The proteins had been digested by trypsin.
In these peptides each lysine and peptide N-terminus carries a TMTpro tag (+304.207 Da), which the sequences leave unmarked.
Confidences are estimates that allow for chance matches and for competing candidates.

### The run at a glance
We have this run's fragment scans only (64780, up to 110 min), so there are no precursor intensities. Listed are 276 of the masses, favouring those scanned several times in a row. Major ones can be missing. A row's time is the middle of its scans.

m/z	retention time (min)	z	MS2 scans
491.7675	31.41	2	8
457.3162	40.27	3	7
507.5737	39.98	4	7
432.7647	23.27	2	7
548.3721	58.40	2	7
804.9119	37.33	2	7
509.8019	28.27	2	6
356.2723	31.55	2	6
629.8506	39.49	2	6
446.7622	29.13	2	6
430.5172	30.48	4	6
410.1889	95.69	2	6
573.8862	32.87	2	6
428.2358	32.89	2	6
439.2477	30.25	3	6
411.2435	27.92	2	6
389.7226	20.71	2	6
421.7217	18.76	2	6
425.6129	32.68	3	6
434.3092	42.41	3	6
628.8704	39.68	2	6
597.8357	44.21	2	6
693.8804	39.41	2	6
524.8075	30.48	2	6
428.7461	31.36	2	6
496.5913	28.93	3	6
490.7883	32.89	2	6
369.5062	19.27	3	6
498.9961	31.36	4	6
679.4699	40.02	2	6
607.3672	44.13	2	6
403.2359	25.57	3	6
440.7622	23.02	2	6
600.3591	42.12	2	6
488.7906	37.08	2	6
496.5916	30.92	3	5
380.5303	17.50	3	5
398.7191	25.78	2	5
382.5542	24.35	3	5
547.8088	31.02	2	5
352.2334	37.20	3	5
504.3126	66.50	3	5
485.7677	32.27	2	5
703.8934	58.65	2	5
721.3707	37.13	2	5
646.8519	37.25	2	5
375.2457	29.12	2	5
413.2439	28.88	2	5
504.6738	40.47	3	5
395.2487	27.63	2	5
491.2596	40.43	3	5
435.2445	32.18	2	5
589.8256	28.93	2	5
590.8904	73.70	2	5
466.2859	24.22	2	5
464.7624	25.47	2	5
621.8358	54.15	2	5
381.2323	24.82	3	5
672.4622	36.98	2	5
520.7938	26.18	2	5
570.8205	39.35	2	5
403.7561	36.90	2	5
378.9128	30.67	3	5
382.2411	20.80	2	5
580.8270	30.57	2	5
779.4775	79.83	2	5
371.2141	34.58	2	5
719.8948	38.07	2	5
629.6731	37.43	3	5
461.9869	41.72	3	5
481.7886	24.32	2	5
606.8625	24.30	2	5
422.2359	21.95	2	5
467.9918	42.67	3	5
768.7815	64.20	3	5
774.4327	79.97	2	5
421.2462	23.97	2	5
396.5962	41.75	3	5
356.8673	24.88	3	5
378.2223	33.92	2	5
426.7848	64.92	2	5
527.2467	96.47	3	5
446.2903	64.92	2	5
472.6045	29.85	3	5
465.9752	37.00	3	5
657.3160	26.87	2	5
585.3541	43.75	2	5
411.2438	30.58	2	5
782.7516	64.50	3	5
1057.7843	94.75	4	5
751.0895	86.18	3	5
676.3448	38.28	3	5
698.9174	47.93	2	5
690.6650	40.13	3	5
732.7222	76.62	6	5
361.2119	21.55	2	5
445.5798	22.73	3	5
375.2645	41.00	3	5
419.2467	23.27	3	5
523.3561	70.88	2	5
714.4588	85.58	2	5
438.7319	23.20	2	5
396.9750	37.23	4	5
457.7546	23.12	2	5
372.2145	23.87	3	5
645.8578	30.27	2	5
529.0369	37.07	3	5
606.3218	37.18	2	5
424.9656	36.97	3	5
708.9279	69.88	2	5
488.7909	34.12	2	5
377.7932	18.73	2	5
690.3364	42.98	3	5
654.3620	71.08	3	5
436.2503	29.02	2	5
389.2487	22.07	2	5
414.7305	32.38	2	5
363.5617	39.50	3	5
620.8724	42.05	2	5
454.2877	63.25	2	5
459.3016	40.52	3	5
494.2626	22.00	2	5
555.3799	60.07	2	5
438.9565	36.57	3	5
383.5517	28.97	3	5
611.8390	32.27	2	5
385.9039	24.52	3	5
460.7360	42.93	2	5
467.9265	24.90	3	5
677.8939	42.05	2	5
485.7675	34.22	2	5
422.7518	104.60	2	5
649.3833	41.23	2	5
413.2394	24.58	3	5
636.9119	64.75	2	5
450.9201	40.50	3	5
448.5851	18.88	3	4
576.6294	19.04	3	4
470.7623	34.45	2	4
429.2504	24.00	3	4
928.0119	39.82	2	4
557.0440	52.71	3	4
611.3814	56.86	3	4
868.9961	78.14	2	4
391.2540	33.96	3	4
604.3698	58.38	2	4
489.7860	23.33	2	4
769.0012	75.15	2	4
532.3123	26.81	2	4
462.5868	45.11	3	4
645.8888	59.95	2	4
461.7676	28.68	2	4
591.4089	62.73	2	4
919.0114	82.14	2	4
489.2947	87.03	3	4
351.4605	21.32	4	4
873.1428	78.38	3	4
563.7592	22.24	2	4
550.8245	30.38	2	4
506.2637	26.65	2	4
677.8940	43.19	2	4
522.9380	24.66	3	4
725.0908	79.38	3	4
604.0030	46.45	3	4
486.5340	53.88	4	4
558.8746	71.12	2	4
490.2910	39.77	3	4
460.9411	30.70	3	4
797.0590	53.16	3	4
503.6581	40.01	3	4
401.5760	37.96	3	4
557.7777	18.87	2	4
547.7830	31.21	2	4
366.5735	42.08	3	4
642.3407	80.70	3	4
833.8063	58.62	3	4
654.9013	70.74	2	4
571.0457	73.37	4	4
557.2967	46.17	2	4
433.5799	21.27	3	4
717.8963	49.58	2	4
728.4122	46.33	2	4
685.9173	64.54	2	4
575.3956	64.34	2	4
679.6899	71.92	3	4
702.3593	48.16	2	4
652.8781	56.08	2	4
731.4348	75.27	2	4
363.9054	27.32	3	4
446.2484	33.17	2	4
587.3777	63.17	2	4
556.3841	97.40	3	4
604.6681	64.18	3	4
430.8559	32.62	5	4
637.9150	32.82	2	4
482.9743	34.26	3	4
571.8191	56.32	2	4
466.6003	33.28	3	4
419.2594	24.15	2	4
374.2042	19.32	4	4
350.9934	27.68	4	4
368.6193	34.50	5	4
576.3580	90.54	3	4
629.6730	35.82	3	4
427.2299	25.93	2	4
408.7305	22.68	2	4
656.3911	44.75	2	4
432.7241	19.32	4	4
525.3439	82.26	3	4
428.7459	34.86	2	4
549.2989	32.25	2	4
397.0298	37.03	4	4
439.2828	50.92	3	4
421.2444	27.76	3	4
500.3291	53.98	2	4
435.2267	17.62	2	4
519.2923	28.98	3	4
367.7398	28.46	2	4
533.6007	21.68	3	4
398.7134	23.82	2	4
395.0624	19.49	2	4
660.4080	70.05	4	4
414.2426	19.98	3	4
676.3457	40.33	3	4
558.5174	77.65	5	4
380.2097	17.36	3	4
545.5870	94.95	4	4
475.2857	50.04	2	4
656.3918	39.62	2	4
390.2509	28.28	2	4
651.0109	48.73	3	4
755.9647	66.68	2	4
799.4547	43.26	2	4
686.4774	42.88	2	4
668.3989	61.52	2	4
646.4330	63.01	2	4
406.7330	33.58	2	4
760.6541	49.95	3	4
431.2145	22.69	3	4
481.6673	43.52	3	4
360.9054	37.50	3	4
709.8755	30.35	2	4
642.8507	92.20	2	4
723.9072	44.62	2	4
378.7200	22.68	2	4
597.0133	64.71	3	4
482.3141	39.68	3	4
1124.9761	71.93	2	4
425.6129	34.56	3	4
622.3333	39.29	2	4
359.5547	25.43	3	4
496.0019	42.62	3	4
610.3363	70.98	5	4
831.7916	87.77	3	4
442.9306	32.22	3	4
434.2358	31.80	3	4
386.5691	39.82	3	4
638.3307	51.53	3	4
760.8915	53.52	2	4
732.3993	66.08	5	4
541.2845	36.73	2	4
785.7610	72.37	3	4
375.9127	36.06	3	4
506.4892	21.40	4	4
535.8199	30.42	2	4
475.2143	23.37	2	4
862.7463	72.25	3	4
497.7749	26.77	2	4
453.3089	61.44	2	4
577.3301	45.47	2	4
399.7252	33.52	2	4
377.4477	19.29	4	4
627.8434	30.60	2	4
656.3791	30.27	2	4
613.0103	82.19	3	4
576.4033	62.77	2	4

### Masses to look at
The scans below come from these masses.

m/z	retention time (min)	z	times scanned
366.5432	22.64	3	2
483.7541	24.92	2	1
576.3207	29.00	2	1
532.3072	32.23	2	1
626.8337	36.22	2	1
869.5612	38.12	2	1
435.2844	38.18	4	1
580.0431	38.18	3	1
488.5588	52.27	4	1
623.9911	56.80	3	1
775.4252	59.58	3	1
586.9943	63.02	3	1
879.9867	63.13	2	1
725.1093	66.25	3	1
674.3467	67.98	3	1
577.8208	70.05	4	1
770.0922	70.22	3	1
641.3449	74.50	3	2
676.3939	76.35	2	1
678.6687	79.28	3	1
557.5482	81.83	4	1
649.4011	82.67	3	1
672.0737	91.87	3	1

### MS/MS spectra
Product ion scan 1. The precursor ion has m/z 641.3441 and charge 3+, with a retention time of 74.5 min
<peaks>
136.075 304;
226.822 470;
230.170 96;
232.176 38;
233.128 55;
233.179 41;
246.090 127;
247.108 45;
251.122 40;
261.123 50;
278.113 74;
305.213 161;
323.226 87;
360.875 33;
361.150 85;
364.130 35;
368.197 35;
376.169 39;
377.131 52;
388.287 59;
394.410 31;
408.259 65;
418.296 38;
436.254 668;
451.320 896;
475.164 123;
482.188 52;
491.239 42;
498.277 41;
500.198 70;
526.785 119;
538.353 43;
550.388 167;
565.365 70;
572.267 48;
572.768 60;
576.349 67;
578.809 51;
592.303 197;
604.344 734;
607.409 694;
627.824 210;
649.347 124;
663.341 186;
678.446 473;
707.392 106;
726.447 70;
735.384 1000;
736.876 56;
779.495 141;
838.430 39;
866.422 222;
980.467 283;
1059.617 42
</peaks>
Peaks accounted for: y1 (451.32) | y2 (550.39) | y3 (607.41) | y4 (678.45) | y5 (779.50) | b1 (436.25) | b3 (604.34) | b4 (735.38) | b5 (866.42) | b6 (980.47) | a1 (408.26) | a3 (576.35) | a4 (707.39) | a5 (838.43) | internal-MN (246.09) | internal-NY (278.11) | internal-MMN (377.13) | immonium Y (136.08) | cleaved tag (305.21)
Putative peptide: MPAMMNYTAGVK (very high)

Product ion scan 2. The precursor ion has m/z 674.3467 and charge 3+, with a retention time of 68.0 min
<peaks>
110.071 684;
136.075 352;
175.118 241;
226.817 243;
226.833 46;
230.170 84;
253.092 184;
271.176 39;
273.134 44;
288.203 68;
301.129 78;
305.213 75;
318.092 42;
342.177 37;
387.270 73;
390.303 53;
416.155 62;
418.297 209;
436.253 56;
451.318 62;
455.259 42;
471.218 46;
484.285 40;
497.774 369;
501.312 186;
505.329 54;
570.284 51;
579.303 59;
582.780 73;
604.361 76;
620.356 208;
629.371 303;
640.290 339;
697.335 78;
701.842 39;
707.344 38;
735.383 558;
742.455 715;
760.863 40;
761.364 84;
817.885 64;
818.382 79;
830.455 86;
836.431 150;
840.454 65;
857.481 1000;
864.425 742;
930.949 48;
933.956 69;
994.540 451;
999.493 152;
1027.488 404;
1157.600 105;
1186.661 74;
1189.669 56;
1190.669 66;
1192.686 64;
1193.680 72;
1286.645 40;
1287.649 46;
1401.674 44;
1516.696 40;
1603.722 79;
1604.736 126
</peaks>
Peaks accounted for: y1 (175.12) | y2 (288.20) | y3 (387.27) | y4 (501.31) | y5 (629.37) | y6 (742.46) | y7 (857.48) | y8 (994.54) | y8 2+ (497.77) | y9 (1157.60) | y9 2+ (579.30) | y10 (1286.65) | y11 (1401.67) | y12 (1516.70) | y13 (1603.72) | b1 (418.30) | b2 (505.33) | b3 (620.36) | b4 (735.38) | b5 (864.43) | b6 (1027.49) | b7 2+ (582.78) | b8 2+ (640.29) | b10 2+ (760.86) | b11 2+ (817.89) | y2-NH3 (271.18) | y4-NH3 (484.29) | y7-NH3 (840.45) | a1 (390.30) | a5 (836.43) | a6 (999.49) | internal-HD (253.09) | internal-YH-CO (273.13) | internal-YH (301.13) | internal-SDD (318.09) | internal-QNV (342.18) | internal-YHD (416.16) | internal-LQNV (455.26) | internal-DLQN (471.22) | immonium H (110.07) | immonium Y (136.08) | cleaved tag (305.21) | b11 2+ M+1 (818.38) | y10 M+1 (1287.65) | y13 M+1 (1604.74)
Putative peptide: LSDDEYHDLQNVIR (very high)

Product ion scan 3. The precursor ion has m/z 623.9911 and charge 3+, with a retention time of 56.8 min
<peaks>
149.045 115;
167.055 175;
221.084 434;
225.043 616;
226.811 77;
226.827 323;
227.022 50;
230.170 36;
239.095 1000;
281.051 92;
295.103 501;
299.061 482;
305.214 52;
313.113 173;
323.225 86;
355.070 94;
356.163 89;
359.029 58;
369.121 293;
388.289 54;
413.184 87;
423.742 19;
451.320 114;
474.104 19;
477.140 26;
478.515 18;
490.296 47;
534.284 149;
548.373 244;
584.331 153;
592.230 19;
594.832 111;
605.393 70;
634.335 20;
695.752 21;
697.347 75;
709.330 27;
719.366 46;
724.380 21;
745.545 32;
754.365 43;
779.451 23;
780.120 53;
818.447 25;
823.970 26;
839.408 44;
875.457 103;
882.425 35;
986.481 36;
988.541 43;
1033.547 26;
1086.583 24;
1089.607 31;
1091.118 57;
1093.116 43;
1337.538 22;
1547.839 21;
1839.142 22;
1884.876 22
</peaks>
Peaks accounted for: y4 (490.30) | y6 (719.37) | y8 (875.46) | y9 (988.54) | b2 (534.28) | b3 (697.35) | b4 (754.37) | b5 (882.43) | cleaved tag (305.21)
Putative peptide: NDYGQLGVNDTTLR (high)

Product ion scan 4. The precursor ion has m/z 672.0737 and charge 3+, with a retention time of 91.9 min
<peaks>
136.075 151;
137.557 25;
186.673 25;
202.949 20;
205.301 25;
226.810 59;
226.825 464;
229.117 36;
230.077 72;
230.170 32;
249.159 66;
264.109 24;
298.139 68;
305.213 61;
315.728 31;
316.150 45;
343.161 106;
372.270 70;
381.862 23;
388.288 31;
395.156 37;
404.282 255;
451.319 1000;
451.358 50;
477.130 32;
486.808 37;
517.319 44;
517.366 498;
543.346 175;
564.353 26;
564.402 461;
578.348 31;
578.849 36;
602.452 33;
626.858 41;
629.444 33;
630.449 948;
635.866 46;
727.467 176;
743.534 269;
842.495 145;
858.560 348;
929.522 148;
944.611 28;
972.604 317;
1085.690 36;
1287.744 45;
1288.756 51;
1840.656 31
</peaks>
Peaks accounted for: y1 (451.32) | y2 (564.40) | y3 (727.47) | y4 (842.50) | y5 (929.52) | b1 (404.28) | b2 (517.37) | b3 (630.45) | b4 (743.53) | b5 (858.56) | b6 (972.60) | b7 (1085.69) | b9 (1287.74) | a3 (602.45) | a6 (944.61) | internal-LD (229.12) | internal-DN (230.08) | internal-LSD-H2O (298.14) | internal-LSD (316.15) | internal-LDN (343.16) | immonium Y (136.08) | cleaved tag (305.21) | b9 M+1 (1288.76)
Putative peptide: VLLLDNLSDYIK (very high)

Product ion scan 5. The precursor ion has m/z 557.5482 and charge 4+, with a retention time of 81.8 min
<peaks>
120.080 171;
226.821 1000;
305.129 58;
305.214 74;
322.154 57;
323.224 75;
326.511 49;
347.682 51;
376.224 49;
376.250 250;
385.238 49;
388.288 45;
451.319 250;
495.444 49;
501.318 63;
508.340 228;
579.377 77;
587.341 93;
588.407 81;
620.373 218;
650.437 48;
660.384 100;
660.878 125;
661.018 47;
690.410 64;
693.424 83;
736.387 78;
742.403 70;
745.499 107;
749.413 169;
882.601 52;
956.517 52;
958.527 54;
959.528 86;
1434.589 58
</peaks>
Peaks accounted for: y1 (451.32) | y2 (508.34) | y3 (579.38) | y4 (693.42) | b1 (376.25) | b3 (620.37) | b4 (749.41) | immonium F (120.08) | cleaved tag (305.21)
Putative peptide: APFEFGLGM[Oxidation]TYNAGK (very high)

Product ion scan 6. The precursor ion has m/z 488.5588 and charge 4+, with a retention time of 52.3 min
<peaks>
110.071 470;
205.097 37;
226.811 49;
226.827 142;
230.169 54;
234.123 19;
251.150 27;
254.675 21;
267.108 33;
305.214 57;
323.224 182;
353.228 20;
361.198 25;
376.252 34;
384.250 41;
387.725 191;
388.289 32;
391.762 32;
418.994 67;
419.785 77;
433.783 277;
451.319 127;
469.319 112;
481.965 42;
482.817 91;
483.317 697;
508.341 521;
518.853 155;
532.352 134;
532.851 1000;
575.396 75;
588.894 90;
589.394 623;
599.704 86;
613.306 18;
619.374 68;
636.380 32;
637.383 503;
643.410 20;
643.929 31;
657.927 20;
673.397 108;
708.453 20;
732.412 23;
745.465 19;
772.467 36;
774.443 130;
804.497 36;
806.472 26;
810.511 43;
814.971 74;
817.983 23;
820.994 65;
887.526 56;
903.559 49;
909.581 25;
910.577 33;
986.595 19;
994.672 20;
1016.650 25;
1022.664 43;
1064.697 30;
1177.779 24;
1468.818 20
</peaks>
Peaks accounted for: y1 (451.32) | y3 (637.38) | y4 (774.44) | y4 2+ (387.73) | y5 (887.53) | b4 (1064.70) | b4 2+ (532.85) | b5 (1177.78) | b5 2+ (589.39) | b6 2+ (657.93) | y3-H2O (619.37) | internal-LH (251.15) | immonium H (110.07) | cleaved tag (305.21)
Putative peptide: VIDKLHADK (high)

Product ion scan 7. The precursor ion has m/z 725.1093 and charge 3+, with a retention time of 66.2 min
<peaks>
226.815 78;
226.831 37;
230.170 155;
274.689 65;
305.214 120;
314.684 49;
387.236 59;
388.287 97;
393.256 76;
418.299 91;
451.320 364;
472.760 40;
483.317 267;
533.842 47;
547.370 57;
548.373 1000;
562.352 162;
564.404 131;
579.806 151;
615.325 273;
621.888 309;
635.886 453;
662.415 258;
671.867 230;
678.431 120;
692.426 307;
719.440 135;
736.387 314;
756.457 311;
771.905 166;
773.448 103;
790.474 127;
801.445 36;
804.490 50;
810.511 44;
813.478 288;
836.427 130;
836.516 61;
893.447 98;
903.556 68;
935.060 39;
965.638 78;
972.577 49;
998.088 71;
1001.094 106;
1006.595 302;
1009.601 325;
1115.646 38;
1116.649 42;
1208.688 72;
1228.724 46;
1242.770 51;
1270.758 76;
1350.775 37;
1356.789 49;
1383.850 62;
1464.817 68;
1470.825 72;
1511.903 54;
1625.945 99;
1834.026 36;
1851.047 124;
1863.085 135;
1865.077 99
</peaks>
Peaks accounted for: y1 (451.32) | y2 (548.37) | y2 2+ (274.69) | y3 (662.42) | y4 (790.47) | y5 (903.56) | y8 (1208.69) | b1 (418.30) | b3 2+ (483.32) | b4 2+ (533.84) | b5 2+ (562.35) | b6 (1270.76) | b6 2+ (635.89) | b7 (1383.85) | b7 2+ (692.43) | b8 (1511.90) | b8 2+ (756.46) | b9 (1625.95) | b9 2+ (813.48) | y4-NH3 (773.45) | a6 (1242.77) | prec-NH3 3+ (719.44) | cleaved tag (305.21)
Putative peptide: LKDTGFLQNPK (very high)

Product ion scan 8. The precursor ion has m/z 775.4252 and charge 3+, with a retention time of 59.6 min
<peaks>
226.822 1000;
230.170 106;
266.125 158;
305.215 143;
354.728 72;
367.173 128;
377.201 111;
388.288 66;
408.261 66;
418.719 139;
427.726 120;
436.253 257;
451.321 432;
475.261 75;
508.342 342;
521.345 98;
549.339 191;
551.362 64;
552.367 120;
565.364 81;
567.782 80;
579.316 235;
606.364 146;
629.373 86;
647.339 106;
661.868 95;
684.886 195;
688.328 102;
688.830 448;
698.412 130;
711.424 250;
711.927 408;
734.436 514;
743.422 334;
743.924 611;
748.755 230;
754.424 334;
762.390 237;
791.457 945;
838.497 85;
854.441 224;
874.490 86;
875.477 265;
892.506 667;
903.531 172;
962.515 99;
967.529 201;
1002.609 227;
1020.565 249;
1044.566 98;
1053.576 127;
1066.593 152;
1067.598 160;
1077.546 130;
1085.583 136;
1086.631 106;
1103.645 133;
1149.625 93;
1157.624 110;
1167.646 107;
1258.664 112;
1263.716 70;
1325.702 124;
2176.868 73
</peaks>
Peaks accounted for: y1 (451.32) | y2 (508.34) | y4 (734.44) | y5 (791.46) | y6 (892.51) | y7 (1020.57) | y8 (1157.62) | y8 2+ (579.32) | y9 (1258.66) | b1 (436.25) | b2 (549.34) | b3 (606.36) | b5 (854.44) | b6 (967.53) | b7 (1066.59) | b8 (1167.65) | y6-H2O (874.49) | y6-NH3 (875.48) | b6-CH4SO (903.53) | b8-CH4SO (1103.65) | b8-H2O (1149.63) | a1 (408.26) | a2 (521.35) | internal-HQ (266.13) | internal-THQ (367.17) | cleaved tag (305.22) | b7 M+1 (1067.60)
Putative peptide: MIGM[Oxidation]TLVTHQTGPEGK (very high)

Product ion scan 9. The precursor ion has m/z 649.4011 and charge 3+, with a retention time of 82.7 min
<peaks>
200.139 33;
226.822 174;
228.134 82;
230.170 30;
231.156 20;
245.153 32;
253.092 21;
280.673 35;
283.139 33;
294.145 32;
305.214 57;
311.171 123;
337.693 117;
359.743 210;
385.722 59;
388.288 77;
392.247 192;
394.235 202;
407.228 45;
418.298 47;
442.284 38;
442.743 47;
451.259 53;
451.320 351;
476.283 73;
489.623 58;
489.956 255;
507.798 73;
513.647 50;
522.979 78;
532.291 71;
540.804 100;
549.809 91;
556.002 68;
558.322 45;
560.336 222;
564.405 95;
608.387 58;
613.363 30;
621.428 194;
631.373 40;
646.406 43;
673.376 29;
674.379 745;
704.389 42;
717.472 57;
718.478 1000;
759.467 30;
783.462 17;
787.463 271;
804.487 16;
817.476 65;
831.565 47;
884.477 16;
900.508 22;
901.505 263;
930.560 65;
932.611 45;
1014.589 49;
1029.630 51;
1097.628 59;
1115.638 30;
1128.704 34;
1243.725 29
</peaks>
Peaks accounted for: y1 (451.32) | y2 (564.41) | y3 (621.43) | y4 (718.48) | y4 2+ (359.74) | y5 (831.57) | y6 (932.61) | b1 (392.25) | b3 (560.34) | b4 (674.38) | b5 (787.46) | b6 (901.51) | b7 (1014.59) | b8 (1115.64) | b6-NH3 (884.48) | b8-H2O (1097.63) | a5 (759.47) | internal-NL-CO (200.14) | internal-NL (228.13) | internal-PAN (283.14) | cleaved tag (305.21)
Putative peptide: SPANLNITLPGIK (very high)

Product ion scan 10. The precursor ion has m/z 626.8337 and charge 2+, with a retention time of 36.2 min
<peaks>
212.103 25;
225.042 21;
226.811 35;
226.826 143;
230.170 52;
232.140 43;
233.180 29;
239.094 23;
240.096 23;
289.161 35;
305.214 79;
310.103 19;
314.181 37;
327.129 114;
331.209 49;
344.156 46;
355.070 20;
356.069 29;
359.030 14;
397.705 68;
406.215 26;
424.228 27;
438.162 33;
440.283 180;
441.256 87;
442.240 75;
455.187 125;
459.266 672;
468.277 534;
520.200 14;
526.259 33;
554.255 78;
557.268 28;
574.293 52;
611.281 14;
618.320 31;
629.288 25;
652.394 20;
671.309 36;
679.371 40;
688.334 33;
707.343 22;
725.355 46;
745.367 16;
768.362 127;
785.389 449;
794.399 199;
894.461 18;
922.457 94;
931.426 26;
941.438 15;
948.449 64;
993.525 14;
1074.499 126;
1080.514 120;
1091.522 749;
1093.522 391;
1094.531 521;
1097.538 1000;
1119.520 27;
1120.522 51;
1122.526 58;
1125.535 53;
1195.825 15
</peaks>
Peaks accounted for: y2 (232.14) | y3 (331.21) | y4 (459.27) | y5 (574.29) | y6 (688.33) | y7 (785.39) | b1 (468.28) | b3 (679.37) | b4 (794.40) | b5 (922.46) | y3-NH3 (314.18) | y4-H2O (441.26) | y4-NH3 (442.24) | y5-NH3 (557.27) | y6-NH3 (671.31) | y7-NH3 (768.36) | a1 (440.28) | a5 (894.46) | prec-NH3 2+ (618.32) | internal-PND (327.13) | internal-PNDQ (455.19) | internal-PNDQV (554.26) | internal-PNDQVG (611.28) | cleaved tag (305.21)
Putative peptide: YPNDQVGR (very high)

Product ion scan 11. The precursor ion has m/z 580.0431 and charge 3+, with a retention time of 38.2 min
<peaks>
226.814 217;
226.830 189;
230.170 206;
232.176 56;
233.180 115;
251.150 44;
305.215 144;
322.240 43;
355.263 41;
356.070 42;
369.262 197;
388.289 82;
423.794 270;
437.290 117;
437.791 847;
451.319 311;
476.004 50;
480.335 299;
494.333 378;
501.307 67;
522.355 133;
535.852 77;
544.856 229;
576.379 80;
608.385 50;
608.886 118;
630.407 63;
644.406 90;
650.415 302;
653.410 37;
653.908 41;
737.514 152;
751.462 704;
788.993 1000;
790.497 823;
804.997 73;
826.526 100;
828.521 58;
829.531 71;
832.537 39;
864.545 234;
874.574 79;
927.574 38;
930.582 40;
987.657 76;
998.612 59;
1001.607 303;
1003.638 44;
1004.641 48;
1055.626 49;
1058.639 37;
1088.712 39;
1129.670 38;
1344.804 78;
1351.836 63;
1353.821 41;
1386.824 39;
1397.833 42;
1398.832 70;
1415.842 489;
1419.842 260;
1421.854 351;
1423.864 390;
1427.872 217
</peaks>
Peaks accounted for: y1 (451.32) | y2 (522.36) | y4 (650.42) | y5 (751.46) | y6 (864.55) | y7 (1001.61) | y7 2+ (501.31) | b1 (737.51) | b1 2+ (369.26) | b2 (874.57) | b2 2+ (437.79) | b3 (987.66) | b3 2+ (494.33) | b4 (1088.71) | b4 2+ (544.86) | b6 2+ (608.89) | b7 2+ (644.41) | b4-H2O 2+ (535.85) | cleaved tag (305.22)
Putative peptide: KHITAGAK (very high)

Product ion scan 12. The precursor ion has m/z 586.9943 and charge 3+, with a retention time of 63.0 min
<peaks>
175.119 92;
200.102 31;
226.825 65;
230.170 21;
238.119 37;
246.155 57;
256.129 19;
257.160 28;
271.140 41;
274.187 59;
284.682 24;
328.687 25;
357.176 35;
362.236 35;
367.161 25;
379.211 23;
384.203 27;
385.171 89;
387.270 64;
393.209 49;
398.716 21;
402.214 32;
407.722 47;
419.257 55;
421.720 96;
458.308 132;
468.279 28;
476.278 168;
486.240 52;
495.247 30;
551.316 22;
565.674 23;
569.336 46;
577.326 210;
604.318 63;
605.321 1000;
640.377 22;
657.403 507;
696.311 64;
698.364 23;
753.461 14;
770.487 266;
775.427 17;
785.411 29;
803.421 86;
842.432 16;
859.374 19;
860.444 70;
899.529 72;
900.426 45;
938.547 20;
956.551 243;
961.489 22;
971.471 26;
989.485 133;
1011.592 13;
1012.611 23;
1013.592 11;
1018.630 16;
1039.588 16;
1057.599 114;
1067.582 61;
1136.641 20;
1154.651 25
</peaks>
Peaks accounted for: y1 (175.12) | y2 (274.19) | y3 (387.27) | y4 (458.31) | y6 (657.40) | y7 (770.49) | y8 (899.53) | y9 (956.55) | y10 (1057.60) | y11 (1154.65) | b1 (362.24) | b2 (419.26) | b3 (476.28) | b4 (605.32) | b6 (803.42) | b7 (860.44) | b8 (989.49) | y2-NH3 (257.16) | y5-NH3 (569.34) | y6-NH3 (640.38) | y7-NH3 (753.46) | y9-H2O (938.55) | y10-H2O (1039.59) | y11-H2O (1136.64) | b6-H2O (785.41) | b7-H2O (842.43) | b8-H2O (971.47) | a4 (577.33) | a6 (775.43) | a8 (961.49) | internal-AQ (200.10) | internal-PTG-H2O (238.12) | internal-PTG (256.13) | internal-AQA (271.14) | internal-GEPT (385.17)
Putative peptide: GGGEPTGELAQALVR (low) / GGGEPTGELAQAIVR (low)
Leucine and isoleucine cannot be told apart here.
Likely also present: YTESDYGMFDAR, 3+, precursor 586.94. Ions: y2 (246.16) | y6 (696.31) | b3 (698.36) | y7 (859.37) | b5 (900.43)

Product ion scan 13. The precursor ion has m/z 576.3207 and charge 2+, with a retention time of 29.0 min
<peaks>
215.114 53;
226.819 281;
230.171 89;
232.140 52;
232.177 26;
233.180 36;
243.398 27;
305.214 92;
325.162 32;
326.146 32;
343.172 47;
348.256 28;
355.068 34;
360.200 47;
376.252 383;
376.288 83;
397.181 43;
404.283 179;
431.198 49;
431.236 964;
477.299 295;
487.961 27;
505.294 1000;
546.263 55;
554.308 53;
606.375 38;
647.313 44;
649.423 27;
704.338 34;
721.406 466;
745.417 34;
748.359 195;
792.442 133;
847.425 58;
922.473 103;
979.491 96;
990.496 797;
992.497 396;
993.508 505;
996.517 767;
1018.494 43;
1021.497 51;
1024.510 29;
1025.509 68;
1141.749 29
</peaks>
Peaks accounted for: y2 (232.14) | y3 (360.20) | y4 (431.24) | y5 (546.26) | y6 (647.31) | y7 (748.36) | b1 (404.28) | b3 (606.38) | b4 (721.41) | b5 (792.44) | y2-NH3 (215.11) | y3-NH3 (343.17) | a1 (376.29) | cleaved tag (305.21)
Putative peptide: VTTDAQGR (very high)

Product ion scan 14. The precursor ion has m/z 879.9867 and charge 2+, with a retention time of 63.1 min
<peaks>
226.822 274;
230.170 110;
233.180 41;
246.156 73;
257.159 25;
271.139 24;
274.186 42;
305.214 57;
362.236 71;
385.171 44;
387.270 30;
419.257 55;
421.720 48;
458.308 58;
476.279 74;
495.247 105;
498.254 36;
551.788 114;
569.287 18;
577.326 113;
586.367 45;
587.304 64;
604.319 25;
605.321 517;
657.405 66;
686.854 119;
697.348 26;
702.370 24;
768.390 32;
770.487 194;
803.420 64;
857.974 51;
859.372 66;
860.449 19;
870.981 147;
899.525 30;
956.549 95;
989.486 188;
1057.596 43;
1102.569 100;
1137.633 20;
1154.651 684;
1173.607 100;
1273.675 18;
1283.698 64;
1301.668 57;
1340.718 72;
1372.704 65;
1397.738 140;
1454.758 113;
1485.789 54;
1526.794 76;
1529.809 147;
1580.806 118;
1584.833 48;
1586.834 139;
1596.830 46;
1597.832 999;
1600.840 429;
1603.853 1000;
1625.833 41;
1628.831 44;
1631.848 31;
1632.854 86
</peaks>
Peaks accounted for: y2 (274.19) | y3 (387.27) | y4 (458.31) | y5 (586.37) | y6 (657.41) | y7 (770.49) | y8 (899.53) | y9 (956.55) | y10 (1057.60) | y11 (1154.65) | y12 (1283.70) | y13 (1340.72) | y14 (1397.74) | b1 (362.24) | b2 (419.26) | b3 (476.28) | b4 (605.32) | b5 (702.37) | b6 (803.42) | b7 (860.45) | b8 (989.49) | b9 (1102.57) | b10 (1173.61) | b11 (1301.67) | b12 (1372.70) | b13 (1485.79) | y2-NH3 (257.16) | y11-NH3 (1137.63) | a4 (577.33) | a11 (1273.68) | prec-H2O 2+ (870.98) | internal-AQA (271.14) | internal-GEPT (385.17) | internal-PTGEL (498.25) | cleaved tag (305.21)
Putative peptide: GGGEPTGELAQALVR (low) / GGGEPTGELAQAIVR (low)
Leucine and isoleucine cannot be told apart here.

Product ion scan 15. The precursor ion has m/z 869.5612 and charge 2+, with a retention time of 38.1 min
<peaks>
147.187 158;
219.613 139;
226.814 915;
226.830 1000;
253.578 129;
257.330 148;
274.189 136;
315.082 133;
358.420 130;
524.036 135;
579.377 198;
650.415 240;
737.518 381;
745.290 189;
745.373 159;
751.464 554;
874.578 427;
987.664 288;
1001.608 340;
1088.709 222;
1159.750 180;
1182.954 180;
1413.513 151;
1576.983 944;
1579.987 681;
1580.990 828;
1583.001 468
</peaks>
The same neutral mass as scan 11, in a different charge state and at about the same time. Shared peaks include that scan's b1, b2, b3, b4, y4, y5 and y7.
Peaks accounted for: y3 (579.38) | y4 (650.42) | y5 (751.46) | y7 (1001.61) | b1 (737.52) | b2 (874.58) | b3 (987.66) | b4 (1088.71) | b5 (1159.75)
Putative peptide: KHITAGAK (very high)

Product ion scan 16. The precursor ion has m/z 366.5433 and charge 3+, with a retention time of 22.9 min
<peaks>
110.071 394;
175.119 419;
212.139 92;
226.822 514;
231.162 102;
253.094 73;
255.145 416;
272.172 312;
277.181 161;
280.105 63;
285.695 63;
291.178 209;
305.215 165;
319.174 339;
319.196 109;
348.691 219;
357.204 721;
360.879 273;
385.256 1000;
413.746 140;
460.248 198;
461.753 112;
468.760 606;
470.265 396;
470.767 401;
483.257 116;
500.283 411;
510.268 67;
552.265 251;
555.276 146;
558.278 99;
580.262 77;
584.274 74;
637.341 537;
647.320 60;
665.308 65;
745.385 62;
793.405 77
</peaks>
Peaks accounted for: no assignments
Putative peptide: unknown

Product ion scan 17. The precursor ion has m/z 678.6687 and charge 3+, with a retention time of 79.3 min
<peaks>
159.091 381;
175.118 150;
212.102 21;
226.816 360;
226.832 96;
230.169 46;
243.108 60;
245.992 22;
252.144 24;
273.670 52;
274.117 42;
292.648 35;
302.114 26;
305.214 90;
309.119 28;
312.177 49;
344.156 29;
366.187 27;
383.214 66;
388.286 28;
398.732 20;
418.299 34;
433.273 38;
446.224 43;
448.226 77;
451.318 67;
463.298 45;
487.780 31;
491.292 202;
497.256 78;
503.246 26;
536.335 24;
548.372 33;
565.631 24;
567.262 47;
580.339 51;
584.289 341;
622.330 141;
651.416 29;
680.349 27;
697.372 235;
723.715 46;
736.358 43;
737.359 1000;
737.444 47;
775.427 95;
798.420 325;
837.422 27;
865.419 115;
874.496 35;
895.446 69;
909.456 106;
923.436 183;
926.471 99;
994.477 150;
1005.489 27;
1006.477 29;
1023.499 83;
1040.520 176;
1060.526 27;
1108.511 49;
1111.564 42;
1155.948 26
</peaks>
Peaks accounted for: y1 (175.12) | y2 (312.18) | y3 (383.21) | y4 (497.26) | y5 (584.29) | y5 2+ (292.65) | y6 (697.37) | y7 (798.42) | y8 (926.47) | y9 (1040.52) | y10 (1111.56) | b1 (491.29) | b2 (622.33) | b3 (737.36) | b4 (923.44) | b5 (994.48) | b6 (1108.51) | y3-NH3 (366.19) | y5-NH3 (567.26) | y6-NH3 (680.35) | y8-NH3 (909.46) | y9-NH3 (1023.50) | a1 (463.30) | a4 (895.45) | internal-NQ (243.11) | internal-DW-CO (274.12) | internal-DW (302.11) | internal-NQT (344.16) | immonium W (159.09) | cleaved tag (305.21)
Putative peptide: WMDWANQTLSNAHR (very high)

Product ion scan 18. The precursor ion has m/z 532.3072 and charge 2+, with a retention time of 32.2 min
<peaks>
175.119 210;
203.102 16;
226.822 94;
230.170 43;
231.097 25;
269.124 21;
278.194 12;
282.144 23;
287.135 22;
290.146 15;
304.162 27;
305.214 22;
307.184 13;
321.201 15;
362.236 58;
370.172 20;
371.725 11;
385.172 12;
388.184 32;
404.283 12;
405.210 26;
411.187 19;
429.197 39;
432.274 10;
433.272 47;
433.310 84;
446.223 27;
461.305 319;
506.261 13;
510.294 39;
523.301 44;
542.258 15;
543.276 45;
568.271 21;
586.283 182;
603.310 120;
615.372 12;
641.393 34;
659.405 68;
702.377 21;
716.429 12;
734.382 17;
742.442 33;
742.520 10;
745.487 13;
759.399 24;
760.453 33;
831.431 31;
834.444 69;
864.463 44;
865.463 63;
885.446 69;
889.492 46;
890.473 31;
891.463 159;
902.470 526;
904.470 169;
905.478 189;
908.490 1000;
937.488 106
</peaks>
Peaks accounted for: y1 (175.12) | y2 (304.16) | y3 (405.21) | y4 (506.26) | y5 (603.31) | y6 (702.38) | b1 (362.24) | b2 (461.31) | b4 (659.41) | b5 (760.45) | b6 (889.49) | y2-NH3 (287.14) | y3-NH3 (388.18) | y5-NH3 (586.28) | b4-H2O (641.39) | b5-H2O (742.44) | a2 (433.31) | prec-H2O 2+ (523.30) | internal-PTTE (429.20) | cleaved tag (305.21)
Putative peptide: GVPTTER (very high)

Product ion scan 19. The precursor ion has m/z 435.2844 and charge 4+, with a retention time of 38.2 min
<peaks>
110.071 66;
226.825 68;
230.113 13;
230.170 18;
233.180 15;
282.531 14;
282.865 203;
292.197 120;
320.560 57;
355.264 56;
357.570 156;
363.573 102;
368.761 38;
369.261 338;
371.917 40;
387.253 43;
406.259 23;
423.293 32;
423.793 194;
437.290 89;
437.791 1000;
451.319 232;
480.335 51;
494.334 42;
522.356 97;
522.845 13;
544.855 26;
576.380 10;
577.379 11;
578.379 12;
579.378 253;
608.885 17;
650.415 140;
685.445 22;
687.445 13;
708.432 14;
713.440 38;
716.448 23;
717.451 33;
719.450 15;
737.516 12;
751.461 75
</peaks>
Same neutral mass as scan 15, at another charge and at about the same time. Recurring here: that scan's b1, y3, y4 and y5.
Peaks accounted for: y1 (451.32) | y2 (522.36) | y3 (579.38) | y4 (650.42) | y5 (751.46) | b1 (737.52) | b1 2+ (369.26) | b2 2+ (437.79) | b2 3+ (292.20) | b3 2+ (494.33) | b4 2+ (544.86) | b4 3+ (363.57) | b5 3+ (387.25) | b6 2+ (608.89) | b6 3+ (406.26) | internal-TAG (230.11) | immonium H (110.07)
Putative peptide: KHITAGAK (very high)

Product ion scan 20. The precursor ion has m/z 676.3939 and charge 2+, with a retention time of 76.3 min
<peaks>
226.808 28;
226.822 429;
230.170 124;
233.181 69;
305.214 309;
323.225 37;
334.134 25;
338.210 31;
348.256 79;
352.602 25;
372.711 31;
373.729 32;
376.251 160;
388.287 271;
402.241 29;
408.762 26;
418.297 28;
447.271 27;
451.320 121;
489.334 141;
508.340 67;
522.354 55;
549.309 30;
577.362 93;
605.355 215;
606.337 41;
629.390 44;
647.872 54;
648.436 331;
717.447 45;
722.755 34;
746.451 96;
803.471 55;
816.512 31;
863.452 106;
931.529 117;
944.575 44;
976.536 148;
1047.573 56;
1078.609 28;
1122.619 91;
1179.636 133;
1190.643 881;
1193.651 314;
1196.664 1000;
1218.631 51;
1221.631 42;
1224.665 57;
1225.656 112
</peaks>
Peaks accounted for: y4 (549.31) | y5 (606.34) | y7 (863.45) | y8 (976.54) | b1 (376.25) | b2 (489.33) | b4 (746.45) | b5 (803.47) | b6 (931.53) | b7 (1078.61) | a1 (348.26) | cleaved tag (305.21)
Putative peptide: ALWAGQFVR (very high)

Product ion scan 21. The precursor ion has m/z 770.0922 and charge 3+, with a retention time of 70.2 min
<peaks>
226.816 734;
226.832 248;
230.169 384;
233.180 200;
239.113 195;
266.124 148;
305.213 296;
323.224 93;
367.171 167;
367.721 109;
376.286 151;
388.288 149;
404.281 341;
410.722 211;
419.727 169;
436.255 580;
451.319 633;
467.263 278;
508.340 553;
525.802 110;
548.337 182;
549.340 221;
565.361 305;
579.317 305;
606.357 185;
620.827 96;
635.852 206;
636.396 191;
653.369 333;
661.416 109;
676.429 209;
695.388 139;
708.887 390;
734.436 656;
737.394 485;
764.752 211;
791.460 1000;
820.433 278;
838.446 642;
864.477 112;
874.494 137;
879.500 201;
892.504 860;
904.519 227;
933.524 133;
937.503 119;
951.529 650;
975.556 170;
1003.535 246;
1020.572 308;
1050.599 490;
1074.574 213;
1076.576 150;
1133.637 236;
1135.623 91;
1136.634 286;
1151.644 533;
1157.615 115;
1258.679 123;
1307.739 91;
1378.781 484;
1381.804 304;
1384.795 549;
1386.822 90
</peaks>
Compared with scan 8, this peptide measures about 16.00 Da lighter. The peaks in common include scan 8's y2, y4, y5, y6, y7, y8, y8 2+ and y9. Moved by the same mass: scan 8's b5 to 838.45, b6 to 951.53, b7 to 1050.60, b8 to 1151.64.
Peaks accounted for: y1 (451.32) | y2 (508.34) | y4 (734.44) | y4 2+ (367.72) | y5 (791.46) | y6 (892.50) | y7 (1020.57) | y8 (1157.62) | y8 2+ (579.32) | y9 (1258.68) | b1 (436.26) | b2 (549.34) | b3 (606.36) | b4 (737.39) | b5 (838.45) | b6 (951.53) | b7 (1050.60) | b8 (1151.64) | b10 2+ (708.89) | y6-H2O (874.49) | y7-NH3 (1003.54) | y9-H2O 2+ (620.83) | b5-H2O (820.43) | b6-H2O (933.52) | b8-H2O (1133.64) | b9-H2O 2+ (635.85) | internal-TH (239.11) | internal-HQ (266.12) | internal-THQ (367.17) | cleaved tag (305.21)
Putative peptide: MIGMTLVTHQTGPEGK (very high)
Likely also present: VGSLGWANK, 2+, precursor 770.46. Ions: b3 (548.34) | y2 (565.36) | y3 (636.40) | b4 (661.42) | y5 (879.50) | b6 (904.52) | b7 (975.56) | y8 (1136.63)

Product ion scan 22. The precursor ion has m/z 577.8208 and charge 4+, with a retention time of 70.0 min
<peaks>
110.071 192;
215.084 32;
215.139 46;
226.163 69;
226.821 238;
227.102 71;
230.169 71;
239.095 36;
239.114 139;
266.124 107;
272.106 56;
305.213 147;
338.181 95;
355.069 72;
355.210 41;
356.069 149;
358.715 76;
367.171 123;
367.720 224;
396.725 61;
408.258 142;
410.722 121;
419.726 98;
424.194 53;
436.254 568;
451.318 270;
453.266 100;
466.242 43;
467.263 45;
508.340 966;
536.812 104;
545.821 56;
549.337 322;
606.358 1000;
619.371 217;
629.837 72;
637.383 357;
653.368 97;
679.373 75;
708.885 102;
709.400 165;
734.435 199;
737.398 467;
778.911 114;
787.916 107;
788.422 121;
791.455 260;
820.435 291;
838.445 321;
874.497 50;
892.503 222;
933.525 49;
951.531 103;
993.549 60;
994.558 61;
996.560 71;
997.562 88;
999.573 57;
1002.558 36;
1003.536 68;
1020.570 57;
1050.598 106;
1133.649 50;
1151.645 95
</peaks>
The same neutral mass as scan 21, at another charge and at about the same time. Recurring here: scan 21's b10 2+, y1, y2, y4, y4 2+, y5, y6 and y7.
Peaks accounted for: y1 (451.32) | y1 2+ (226.16) | y2 (508.34) | y3 (637.38) | y4 (734.44) | y4 2+ (367.72) | y5 (791.46) | y6 (892.50) | y7 (1020.57) | y9 2+ (629.84) | y10 2+ (679.37) | b1 (436.25) | b2 (549.34) | b3 (606.36) | b4 (737.40) | b5 (838.45) | b6 (951.53) | b7 (1050.60) | b8 (1151.65) | b10 2+ (708.89) | b12 2+ (787.92) | y3-H2O (619.37) | y4-H2O 2+ (358.72) | y6-H2O (874.50) | y7-H2O (1002.56) | y7-NH3 (1003.54) | b5-H2O (820.44) | b6-H2O (933.53) | b12-H2O 2+ (778.91) | a1 (408.26) | a4 (709.40) | internal-TL (215.14) | internal-PE (227.10) | internal-TH (239.11) | internal-HQ (266.12) | internal-VTH (338.18) | internal-THQ (367.17) | internal-HQTG (424.19) | internal-VTHQ (466.24) | immonium H (110.07) | cleaved tag (305.21) | b12 2+ M+1 (788.42)
Putative peptide: MIGMTLVTHQTGPEGK (very high)

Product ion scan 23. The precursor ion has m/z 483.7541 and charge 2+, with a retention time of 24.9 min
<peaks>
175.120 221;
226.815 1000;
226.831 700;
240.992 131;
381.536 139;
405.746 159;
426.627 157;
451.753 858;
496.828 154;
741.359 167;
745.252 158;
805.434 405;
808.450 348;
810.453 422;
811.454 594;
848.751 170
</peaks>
Peaks accounted for: no assignments
Putative peptide: not identified

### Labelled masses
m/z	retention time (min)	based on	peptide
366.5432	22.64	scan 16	unlabelled
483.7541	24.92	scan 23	unlabelled
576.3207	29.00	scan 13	VTTDAQGR
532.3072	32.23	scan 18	GVPTTER
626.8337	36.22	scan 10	YPNDQVGR
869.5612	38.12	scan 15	KHITAGAK
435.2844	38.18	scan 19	KHITAGAK
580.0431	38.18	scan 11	KHITAGAK
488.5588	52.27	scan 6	VIDKLHADK
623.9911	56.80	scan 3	NDYGQLGVNDTTLR
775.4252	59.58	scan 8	MIGM[Oxidation]TLVTHQTGPEGK
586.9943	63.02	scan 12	GGGEPTGELAQALVR (I or L uncertain)
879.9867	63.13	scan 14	GGGEPTGELAQALVR (I or L uncertain)
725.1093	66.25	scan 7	LKDTGFLQNPK
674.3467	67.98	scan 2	LSDDEYHDLQNVIR
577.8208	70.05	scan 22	MIGMTLVTHQTGPEGK
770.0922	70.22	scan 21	MIGMTLVTHQTGPEGK
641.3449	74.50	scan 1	MPAMMNYTAGVK
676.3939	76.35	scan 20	ALWAGQFVR
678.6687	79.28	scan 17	WMDWANQTLSNAHR
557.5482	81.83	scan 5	APFEFGLGM[Oxidation]TYNAGK
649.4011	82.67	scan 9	SPANLNITLPGIK
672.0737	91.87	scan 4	VLLLDNLSDYIK